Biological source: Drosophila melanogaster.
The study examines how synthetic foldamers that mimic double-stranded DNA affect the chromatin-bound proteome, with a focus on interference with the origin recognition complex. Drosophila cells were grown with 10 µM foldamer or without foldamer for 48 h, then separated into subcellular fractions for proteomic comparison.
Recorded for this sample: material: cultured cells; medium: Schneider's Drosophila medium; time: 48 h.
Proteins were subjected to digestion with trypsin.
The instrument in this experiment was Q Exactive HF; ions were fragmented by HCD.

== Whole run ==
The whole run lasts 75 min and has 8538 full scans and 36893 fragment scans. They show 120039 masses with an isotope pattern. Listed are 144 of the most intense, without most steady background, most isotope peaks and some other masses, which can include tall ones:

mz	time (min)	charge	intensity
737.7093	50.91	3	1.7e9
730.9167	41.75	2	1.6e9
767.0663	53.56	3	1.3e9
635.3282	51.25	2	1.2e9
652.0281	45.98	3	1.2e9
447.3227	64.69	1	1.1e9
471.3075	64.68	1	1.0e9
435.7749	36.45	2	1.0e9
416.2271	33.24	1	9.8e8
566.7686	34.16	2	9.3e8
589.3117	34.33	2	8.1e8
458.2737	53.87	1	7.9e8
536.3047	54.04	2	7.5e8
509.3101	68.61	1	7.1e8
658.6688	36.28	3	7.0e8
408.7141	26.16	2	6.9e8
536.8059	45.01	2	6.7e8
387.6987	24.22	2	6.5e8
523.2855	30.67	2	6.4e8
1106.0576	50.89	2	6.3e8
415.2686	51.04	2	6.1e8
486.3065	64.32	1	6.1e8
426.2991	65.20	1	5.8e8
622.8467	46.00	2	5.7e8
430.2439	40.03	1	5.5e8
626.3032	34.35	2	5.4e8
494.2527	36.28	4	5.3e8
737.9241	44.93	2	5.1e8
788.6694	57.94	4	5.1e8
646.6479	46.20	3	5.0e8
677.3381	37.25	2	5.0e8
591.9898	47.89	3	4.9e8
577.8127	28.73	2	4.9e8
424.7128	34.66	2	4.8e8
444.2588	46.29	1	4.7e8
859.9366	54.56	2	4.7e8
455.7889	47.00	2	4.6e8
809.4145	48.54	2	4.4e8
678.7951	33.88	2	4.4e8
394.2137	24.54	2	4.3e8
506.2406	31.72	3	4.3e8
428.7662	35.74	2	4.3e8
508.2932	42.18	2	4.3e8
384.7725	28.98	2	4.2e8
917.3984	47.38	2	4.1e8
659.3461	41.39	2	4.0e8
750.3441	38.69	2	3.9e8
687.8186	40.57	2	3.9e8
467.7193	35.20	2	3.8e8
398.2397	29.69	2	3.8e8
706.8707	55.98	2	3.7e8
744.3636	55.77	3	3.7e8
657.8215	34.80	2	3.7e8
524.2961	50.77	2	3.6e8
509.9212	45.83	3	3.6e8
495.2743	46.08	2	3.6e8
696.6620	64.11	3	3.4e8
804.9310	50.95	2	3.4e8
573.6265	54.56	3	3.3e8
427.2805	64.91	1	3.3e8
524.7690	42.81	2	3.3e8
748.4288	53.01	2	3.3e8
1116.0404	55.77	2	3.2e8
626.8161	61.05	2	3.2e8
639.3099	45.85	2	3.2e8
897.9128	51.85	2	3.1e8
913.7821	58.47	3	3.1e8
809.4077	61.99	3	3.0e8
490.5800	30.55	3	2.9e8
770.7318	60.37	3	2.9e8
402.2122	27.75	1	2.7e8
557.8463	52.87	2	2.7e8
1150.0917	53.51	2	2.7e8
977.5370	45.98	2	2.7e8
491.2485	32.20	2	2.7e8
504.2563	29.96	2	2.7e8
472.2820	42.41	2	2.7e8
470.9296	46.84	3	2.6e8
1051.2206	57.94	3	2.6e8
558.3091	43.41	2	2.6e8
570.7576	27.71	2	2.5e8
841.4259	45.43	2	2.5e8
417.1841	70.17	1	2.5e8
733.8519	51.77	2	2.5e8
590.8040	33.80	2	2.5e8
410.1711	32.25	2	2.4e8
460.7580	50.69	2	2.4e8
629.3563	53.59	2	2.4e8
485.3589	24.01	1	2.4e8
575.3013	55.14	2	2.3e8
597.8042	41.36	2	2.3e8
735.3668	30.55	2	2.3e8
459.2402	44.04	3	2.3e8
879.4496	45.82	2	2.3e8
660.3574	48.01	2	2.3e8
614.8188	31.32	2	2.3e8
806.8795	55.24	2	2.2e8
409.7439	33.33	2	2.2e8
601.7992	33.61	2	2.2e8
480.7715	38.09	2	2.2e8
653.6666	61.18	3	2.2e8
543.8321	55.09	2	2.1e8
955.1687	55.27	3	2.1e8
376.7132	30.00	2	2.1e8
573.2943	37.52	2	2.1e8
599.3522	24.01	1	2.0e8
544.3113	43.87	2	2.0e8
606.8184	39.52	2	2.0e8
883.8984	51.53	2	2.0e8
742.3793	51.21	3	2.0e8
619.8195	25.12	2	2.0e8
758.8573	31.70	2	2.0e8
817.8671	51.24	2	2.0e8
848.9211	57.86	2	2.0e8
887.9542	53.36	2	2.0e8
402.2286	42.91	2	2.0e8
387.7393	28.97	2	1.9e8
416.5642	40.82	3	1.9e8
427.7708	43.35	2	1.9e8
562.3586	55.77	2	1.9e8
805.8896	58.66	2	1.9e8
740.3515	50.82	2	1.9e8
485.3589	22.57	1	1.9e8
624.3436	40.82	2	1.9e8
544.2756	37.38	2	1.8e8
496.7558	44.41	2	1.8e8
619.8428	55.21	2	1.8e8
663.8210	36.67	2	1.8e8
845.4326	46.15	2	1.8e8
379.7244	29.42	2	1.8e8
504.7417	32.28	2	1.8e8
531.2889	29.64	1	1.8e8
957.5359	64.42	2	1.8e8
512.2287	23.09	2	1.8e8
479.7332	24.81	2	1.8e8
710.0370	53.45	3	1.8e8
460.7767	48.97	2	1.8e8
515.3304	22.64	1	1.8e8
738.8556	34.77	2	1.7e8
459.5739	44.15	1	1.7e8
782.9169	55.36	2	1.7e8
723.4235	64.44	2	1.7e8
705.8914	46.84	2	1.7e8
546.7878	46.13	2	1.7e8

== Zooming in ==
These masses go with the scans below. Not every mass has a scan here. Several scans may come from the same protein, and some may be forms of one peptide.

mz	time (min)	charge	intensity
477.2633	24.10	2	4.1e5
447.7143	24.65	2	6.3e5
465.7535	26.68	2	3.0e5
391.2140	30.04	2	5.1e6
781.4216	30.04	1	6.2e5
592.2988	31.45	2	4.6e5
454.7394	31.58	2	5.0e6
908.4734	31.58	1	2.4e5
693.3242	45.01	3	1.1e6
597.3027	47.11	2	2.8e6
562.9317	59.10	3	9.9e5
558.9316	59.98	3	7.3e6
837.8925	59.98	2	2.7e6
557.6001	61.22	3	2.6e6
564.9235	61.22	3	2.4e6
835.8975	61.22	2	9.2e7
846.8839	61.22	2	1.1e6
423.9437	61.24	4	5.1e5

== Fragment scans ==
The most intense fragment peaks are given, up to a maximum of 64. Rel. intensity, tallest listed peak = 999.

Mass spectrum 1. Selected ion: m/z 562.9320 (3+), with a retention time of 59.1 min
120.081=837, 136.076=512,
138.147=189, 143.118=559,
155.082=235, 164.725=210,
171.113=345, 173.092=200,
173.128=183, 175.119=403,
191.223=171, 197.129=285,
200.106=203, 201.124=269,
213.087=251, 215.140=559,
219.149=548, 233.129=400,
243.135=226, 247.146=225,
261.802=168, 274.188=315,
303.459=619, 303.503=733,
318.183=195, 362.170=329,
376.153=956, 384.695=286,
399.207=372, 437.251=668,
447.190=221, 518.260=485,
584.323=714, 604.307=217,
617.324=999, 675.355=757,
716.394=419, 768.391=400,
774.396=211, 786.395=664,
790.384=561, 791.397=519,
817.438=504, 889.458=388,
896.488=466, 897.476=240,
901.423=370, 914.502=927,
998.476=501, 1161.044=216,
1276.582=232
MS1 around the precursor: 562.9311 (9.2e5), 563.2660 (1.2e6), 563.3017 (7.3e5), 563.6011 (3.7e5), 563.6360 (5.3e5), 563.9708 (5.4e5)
Fragment ions: y1 +R at 175.119, y2 +V at 274.188, y3 +Y at 437.251, y4 +F at 584.323, y5 +W[+15.9949] at 786.395, y6 +D at 901.423, y7 +P at 998.476, b2 +EL at 243.135, a2 at 215.140, internal PYD at 376.153, internal APYD at 447.190, imm F at 120.081, imm Y at 136.076
Peptide matches:
- ELAPYDPDW[+15.9949]FYVR: probable
Protein: Small ribosomal subunit protein eS19A (RpS19a, P39018)

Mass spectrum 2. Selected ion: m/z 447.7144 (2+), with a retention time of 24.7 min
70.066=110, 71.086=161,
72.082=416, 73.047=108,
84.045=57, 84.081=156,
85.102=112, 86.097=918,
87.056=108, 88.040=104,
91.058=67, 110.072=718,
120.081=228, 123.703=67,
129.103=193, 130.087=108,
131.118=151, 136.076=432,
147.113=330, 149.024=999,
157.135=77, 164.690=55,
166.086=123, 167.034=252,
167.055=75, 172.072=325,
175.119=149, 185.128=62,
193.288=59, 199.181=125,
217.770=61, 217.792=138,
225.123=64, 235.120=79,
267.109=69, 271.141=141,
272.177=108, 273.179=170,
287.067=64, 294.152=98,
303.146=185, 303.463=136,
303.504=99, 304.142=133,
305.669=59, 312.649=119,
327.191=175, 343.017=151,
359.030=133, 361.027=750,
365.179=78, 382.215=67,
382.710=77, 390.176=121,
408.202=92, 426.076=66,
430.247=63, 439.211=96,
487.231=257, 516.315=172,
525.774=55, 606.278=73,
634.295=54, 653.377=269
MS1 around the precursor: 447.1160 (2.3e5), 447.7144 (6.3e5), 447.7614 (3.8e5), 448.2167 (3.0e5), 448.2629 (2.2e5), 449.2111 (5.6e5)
Fragment ions: y1 +F at 166.086, y2 +H at 303.146, y3 +S at 390.176, y4 +P at 487.231, y5^2+ +H at 312.649, b2 +NG at 172.072, b3 +V at 271.141, b4 +H at 408.202, b7^2+ +PSH at 365.179, y5-H2O at 606.278, a1 at 87.056, imm P at 70.066, imm V at 72.082, imm H at 110.072, imm F at 120.081
Peptide matches:
- NGVHPSHF: confident
Protein: Small ribosomal subunit protein eS19A (RpS19a, P39018)

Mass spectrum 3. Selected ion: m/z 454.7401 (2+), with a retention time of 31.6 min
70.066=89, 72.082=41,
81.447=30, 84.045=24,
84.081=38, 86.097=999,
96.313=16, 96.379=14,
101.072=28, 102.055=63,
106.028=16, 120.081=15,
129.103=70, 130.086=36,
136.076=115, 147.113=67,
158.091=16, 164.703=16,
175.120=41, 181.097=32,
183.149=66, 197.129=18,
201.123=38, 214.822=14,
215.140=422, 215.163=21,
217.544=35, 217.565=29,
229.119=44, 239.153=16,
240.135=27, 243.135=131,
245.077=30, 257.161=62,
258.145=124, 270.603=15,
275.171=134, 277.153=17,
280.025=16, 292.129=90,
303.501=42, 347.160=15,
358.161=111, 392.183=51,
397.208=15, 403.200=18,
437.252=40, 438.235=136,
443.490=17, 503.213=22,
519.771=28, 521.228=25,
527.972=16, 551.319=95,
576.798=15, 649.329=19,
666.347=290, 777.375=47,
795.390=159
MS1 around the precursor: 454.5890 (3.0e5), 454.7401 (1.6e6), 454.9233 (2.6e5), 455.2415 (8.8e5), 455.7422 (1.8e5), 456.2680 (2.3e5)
Fragment ions: y1 +K at 147.113, y2 +Q at 275.171, y3 +Y at 438.235, y4 +L at 551.319, y5 +D at 666.347, y6 +E at 795.390, b2 +LE at 243.135, b3 +D at 358.161, y1-H2O at 129.103, y1-NH3 at 130.086, y2-H2O at 257.161, y2-NH3 at 258.145, y6-H2O at 777.375, a2 at 215.140, internal DL-CO at 201.123, internal DL at 229.119, internal ED at 245.077, internal LY at 277.153, internal YQ at 292.129, internal DLY at 392.183, internal EDLY at 521.228, imm E-H2O at 84.045, imm K-NH3 at 84.081, imm L/I at 86.097, imm Q at 101.072, imm E at 102.055, imm Y at 136.076
Peptide matches:
- LEDLYQK: confident
Protein: Eukaryotic translation initiation factor 2 subunit 1 (eIF2alpha, P41374)

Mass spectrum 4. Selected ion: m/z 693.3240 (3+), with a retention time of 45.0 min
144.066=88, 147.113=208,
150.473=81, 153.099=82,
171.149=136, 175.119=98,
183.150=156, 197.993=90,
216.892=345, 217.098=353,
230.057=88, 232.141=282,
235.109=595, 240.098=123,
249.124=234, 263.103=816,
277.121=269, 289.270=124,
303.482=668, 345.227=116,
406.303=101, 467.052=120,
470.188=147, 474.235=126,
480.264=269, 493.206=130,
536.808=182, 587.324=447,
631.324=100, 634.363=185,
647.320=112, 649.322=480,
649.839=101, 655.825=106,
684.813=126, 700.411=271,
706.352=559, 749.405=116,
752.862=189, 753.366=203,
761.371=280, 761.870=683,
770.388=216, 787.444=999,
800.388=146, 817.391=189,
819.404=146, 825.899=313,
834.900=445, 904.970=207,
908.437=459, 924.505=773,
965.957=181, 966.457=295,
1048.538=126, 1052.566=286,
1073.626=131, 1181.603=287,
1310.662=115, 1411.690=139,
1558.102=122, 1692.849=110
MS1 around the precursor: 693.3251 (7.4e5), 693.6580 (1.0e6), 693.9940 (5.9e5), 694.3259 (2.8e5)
Fragment ions: y1 +R at 175.119, y2 +G at 232.141, y3 +I at 345.227, y5 +NQ at 587.324, y6 +I at 700.411, y7 +S at 787.444, y8 +H at 924.505, y9 +Q at 1052.566, y10 +E at 1181.603, y11 +E at 1310.662, y11^2+ at 655.825, y12 +T at 1411.690, y12^2+ at 706.352, y13^2+ +Q at 770.388, y14^2+ +E at 834.900, y15^2+ +F at 908.437, y16^2+ +D at 965.957, b2 +FD at 263.103, y11-NH3^2+ at 647.320, y13-H2O^2+ at 761.371, y13-NH3^2+ at 761.870, y14-H2O^2+ at 825.899, a2 at 235.109, internal FE-CO at 249.124, internal FE at 277.121, y16^2+ 13C at 966.457
Peptide matches:
- FDFEQTEEQHSINQIGR: confident
Protein: N-sulfoglucosamine sulfohydrolase (Sgsh, Q9VE24)

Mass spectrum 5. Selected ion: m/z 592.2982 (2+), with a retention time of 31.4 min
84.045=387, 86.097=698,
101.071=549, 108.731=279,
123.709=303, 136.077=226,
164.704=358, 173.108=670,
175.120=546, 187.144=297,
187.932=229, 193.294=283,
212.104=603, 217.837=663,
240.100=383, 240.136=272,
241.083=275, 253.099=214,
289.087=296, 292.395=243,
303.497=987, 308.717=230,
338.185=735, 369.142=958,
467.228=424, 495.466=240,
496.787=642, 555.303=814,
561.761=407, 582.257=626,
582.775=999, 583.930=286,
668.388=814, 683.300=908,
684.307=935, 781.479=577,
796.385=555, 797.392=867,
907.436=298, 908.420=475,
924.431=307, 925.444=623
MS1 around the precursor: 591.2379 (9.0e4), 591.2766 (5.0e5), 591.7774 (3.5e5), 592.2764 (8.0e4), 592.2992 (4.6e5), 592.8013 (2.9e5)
Fragment ions: none
Peptide matches: unassigned

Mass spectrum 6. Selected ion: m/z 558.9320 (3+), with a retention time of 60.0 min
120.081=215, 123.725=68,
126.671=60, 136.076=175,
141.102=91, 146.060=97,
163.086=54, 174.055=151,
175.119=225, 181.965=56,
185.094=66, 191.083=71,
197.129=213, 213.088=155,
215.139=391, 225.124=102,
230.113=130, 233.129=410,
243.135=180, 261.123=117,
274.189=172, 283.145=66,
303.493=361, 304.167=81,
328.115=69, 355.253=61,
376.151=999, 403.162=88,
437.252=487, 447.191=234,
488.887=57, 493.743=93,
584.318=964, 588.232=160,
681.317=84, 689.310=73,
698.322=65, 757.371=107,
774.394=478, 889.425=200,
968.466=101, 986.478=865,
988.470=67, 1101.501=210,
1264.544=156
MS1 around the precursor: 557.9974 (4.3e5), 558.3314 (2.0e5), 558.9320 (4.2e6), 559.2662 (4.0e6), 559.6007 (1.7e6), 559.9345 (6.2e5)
Relative to scan 1, the neutral mass is about 12.00 Da lighter. The peaks in common include that scan's b2, y1, y2, y3 and y4. Shifted by that mass: that scan's y5 to 774.394, y6 to 889.425, y7 to 986.478.
Fragment ions: y1 +R at 175.119, y2 +V at 274.189, y3 +Y at 437.252, y4 +F at 584.318, y5 +W[+3.9949] at 774.394, y6 +D at 889.425, y7 +P at 986.478, y7^2+ at 493.743, y8 +D at 1101.501, y9 +Y at 1264.544, y10^2+ +P at 681.317, b2 +EL at 243.135, b6 at 689.310, y5-NH3 at 757.371, y7-H2O at 968.466, b2-H2O at 225.124, a2 at 215.139, internal DP-CO at 185.094, internal DP at 213.088, internal PY-CO at 233.129, internal PY at 261.123, internal DPD at 328.115, internal PYD at 376.151, internal PDW[+3.9949] at 403.162, internal APYD at 447.191, internal PYDPD at 588.232, imm F at 120.081, imm Y at 136.076
Peptide matches:
- ELAPYDPDW[+3.9949]FYVR: probable
Protein: Small ribosomal subunit protein eS19A (RpS19a, P39018)

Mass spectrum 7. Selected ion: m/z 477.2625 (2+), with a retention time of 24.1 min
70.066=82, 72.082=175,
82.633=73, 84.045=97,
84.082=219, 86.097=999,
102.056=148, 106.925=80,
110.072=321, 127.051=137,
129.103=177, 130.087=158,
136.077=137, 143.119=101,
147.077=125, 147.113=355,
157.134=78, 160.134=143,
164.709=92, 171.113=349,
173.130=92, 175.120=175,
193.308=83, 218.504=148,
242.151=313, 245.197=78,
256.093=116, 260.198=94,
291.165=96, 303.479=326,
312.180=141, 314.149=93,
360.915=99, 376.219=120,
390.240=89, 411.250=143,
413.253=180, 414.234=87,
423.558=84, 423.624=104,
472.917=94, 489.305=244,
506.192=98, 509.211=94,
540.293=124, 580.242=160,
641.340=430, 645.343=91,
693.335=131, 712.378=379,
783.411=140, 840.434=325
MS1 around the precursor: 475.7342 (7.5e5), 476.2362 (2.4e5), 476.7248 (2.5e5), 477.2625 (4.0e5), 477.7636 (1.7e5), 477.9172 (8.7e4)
Fragment ions: y1 +R at 175.120, y2 +H at 312.180, y3 +V at 411.250, y4 +E at 540.293, y5 +T at 641.340, y6 +A at 712.378, y7 +A at 783.411, y8 +G at 840.434, b2 +LG at 171.113, b3 +A at 242.151, b5 +AT at 414.234, a2 at 143.119, imm V at 72.082, imm E-H2O at 84.045, imm L/I at 86.097, imm E at 102.056, imm H at 110.072
Peptide matches:
- LGAATEVHR: confident
Protein: RNA helicase (Rs1, Q7JQN4)

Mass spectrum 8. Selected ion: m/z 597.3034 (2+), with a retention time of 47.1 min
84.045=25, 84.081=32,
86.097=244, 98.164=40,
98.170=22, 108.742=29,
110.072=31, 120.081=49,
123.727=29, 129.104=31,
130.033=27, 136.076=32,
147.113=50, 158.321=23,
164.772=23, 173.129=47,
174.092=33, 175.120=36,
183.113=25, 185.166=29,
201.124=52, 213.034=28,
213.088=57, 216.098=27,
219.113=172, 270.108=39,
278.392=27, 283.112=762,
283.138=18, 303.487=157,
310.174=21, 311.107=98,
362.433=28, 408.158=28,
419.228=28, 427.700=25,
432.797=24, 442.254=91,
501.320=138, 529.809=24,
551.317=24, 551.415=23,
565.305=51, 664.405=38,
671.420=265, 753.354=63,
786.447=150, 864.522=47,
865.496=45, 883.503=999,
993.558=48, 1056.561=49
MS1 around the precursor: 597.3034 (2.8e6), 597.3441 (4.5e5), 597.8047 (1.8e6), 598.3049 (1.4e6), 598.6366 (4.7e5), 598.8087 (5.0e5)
Fragment ions: y1 +R at 175.120, y5 at 501.320, y7 +GL at 671.420, y8 +D at 786.447, y9 +P at 883.503, y9^2+ at 442.254, b2 +M[+15.9949]Y at 311.107, b3 +P at 408.158, y9-H2O at 865.496, a2 at 283.112, parent-CH4SO^2+ at 565.305, internal PD at 213.088, internal PDG at 270.108, imm L/I at 86.097, imm Y at 136.076
Peptide matches:
- M[+15.9949]YPDGLAALAR: confident
Protein: V-type proton ATPase subunit d 1 (VhaAC39-1, Q9W4P5)
Another precursor seems to contribute: VTETVLAAVYK (2+, m/z 597.34): y1 at 147.113, b2 at 201.124, y5 at 551.317, y6 at 664.405, y8 at 864.522, y9 at 993.558

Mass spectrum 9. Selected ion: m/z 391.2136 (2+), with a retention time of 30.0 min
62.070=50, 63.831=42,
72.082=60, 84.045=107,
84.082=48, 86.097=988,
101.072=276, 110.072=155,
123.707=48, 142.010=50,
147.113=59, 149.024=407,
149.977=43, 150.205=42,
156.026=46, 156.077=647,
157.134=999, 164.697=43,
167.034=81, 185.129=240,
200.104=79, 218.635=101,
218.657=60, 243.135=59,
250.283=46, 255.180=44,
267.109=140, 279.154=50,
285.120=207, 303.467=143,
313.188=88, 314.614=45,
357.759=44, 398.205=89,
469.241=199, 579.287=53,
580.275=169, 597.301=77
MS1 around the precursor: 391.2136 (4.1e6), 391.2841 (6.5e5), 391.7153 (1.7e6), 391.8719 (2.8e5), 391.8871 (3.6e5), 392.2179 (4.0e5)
Fragment ions: y1 +H at 156.077, y2 +E at 285.120, y3 +L at 398.205, y4 +A at 469.241, y5 +Q at 597.301, b2 +AL at 185.129, b3 +Q at 313.188, y2-H2O at 267.109, y5-H2O at 579.287, y5-NH3 at 580.275, a2 at 157.134, internal QA at 200.104, internal LE at 243.135, imm E-H2O at 84.045, imm L/I at 86.097, imm Q at 101.072, imm H at 110.072
Peptide matches:
- ALQALEH: confident
Protein: Small ribosomal subunit protein eS19A (RpS19a, P39018)

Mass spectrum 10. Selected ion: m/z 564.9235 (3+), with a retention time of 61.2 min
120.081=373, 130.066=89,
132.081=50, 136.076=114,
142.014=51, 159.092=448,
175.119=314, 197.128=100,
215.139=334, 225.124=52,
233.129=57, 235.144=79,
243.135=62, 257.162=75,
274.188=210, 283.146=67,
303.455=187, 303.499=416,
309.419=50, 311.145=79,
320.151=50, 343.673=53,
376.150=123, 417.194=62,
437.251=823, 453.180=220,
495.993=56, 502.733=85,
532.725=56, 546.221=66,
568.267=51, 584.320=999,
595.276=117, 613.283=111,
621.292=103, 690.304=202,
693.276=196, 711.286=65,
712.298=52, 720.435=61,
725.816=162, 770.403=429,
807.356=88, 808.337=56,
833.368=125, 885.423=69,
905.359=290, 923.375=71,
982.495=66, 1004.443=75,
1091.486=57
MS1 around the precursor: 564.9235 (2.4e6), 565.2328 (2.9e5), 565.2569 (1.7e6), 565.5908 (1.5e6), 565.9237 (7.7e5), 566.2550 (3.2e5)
Against scan 1, this peptide measures about 5.97 Da heavier. Shared peaks include that scan's b2, y1, y2, y3 and y4.
Fragment ions: y1 +R at 175.119, y2 +V at 274.188, y3 +Y at 437.251, y4 +F at 584.320, y5 +W at 770.403, y6 +D at 885.423, y7 +P at 982.495, y10^2+ +PYD[+21.9819] at 690.304, y11^2+ +A at 725.816, b2 +EL at 243.135, b6 at 711.286, b7 +P at 808.337, b8 +D at 923.375, y2-NH3 at 257.162, b2-H2O at 225.124, b6-H2O at 693.276, b8-H2O at 905.359, a2 at 215.139, imm F at 120.081, imm Y at 136.076, imm W at 159.092
Peptide matches:
- ELAPYDPDWFYVR plus a sodium ion in place of a proton (+21.982 Da), site not determined: probable
Protein: Small ribosomal subunit protein eS19A (RpS19a, P39018)

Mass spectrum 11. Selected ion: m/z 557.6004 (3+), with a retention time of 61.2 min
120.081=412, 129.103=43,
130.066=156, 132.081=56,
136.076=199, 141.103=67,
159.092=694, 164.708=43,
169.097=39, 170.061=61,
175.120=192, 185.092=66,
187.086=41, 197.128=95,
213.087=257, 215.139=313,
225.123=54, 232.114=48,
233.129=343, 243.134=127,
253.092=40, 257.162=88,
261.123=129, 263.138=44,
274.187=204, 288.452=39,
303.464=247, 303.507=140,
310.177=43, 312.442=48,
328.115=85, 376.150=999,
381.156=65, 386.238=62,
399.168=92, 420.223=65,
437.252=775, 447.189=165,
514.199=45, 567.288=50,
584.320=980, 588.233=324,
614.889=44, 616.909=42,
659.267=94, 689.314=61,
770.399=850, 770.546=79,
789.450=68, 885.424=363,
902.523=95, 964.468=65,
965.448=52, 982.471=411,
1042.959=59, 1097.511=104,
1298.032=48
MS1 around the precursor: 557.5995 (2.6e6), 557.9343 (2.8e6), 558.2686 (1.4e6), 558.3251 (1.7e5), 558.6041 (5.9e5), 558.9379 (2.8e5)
Against scan 6, the neutral mass is about 3.99 Da lighter. Recurring here: scan 6's b2, b6, y1, y2, y3 and y4. Moved by the same mass: scan 6's y5 to 770.399, y6 to 885.424, y7 to 982.471, y8 to 1097.511.
Fragment ions: y1 +R at 175.120, y2 +V at 274.187, y3 +Y at 437.252, y4 +F at 584.320, y5 +W at 770.399, y6 +D at 885.424, y7 +P at 982.471, y8 +D at 1097.511, b2 +EL at 243.134, b6 at 689.314, y2-NH3 at 257.162, y3-NH3 at 420.223, y4-NH3 at 567.288, y7-H2O at 964.468, y7-NH3 at 965.448, b2-H2O at 225.123, a2 at 215.139, internal AP-CO at 141.103, internal AP at 169.097, internal DP-CO at 185.092, internal DP at 213.087, internal PY-CO at 233.129, internal PY at 261.123, internal YV at 263.138, internal DPD at 328.115, internal PYD at 376.150, internal PDW at 399.168, internal APYD at 447.189, internal PYDPD at 588.233, imm F at 120.081, imm Y at 136.076, imm W at 159.092
Peptide matches:
- ELAPYDPDWFYVR: confident
Protein: Small ribosomal subunit protein eS19A (RpS19a, P39018)

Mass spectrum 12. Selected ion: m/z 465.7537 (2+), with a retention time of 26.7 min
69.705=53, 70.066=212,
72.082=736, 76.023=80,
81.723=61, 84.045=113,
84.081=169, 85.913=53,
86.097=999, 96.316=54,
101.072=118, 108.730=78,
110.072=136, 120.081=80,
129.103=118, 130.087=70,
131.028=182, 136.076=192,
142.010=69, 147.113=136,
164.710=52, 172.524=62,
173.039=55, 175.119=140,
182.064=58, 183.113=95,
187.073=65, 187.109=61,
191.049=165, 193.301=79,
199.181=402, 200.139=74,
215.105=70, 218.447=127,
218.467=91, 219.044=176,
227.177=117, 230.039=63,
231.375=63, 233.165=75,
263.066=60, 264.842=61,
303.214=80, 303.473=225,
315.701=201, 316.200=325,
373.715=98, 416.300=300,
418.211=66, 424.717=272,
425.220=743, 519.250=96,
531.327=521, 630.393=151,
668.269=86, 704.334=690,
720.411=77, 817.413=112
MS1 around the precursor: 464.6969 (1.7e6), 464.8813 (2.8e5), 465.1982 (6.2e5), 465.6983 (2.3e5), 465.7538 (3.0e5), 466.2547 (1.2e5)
Fragment ions: y1 +R at 175.119, y3 +NE at 418.211, y4 +T at 519.250, y6 +GQ at 704.334, y7 +L at 817.413, b2 +LL at 227.177, a2 at 199.181, imm E-H2O at 84.045, imm L/I at 86.097, imm Q at 101.072
Peptide matches:
- LLGQTNER: probable
Protein: RNA helicase (Rs1, Q7JQN4)

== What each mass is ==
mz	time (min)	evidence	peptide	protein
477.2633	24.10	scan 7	LGAATEVHR	Rs1
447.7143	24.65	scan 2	NGVHPSHF	RpS19a
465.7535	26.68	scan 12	LLGQTNER	Rs1
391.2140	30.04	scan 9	ALQALEH	RpS19a
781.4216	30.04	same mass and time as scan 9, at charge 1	ALQALEH	RpS19a
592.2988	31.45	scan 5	no label	-
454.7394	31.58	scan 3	LEDLYQK	eIF2alpha
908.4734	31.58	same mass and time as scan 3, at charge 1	LEDLYQK	eIF2alpha
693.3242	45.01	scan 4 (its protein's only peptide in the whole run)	FDFEQTEEQHSINQIGR	Sgsh (rests on one peptide)
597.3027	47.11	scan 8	M[+15.9949]YPDGLAALAR	VhaAC39-1
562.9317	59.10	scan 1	ELAPYDPDW[+15.9949]FYVR	RpS19a
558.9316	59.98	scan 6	ELAPYDPDW[+3.9949]FYVR	RpS19a
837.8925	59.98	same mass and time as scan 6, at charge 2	ELAPYDPDW[+3.9949]FYVR	RpS19a
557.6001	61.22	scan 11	ELAPYDPDWFYVR	RpS19a
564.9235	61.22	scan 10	ELAPYDPDWFYVR with a sodium ion in place of a proton (+21.982 Da) (unlocalised)	RpS19a
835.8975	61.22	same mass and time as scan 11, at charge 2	ELAPYDPDWFYVR	RpS19a
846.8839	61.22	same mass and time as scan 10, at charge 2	ELAPYDPDWFYVR and a sodium ion in place of a proton (+21.982 Da), position not fixed by the fragments	RpS19a
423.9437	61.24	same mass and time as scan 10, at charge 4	ELAPYDPDWFYVR with a sodium ion in place of a proton (+21.982 Da); the site is not settled	RpS19a

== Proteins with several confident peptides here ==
- Scans 1, 2, 6, 9, 10 and 11: 3 peptides of Small ribosomal subunit protein eS19A (RpS19a, P39018). These scans cover residues 44-56, 85-92 and 103-109 of its 156 residues.
- Scans 7 and 12: 2 peptides of RNA helicase (Rs1, Q7JQN4). These scans cover residues 577-584 and 691-699 of its 782 residues.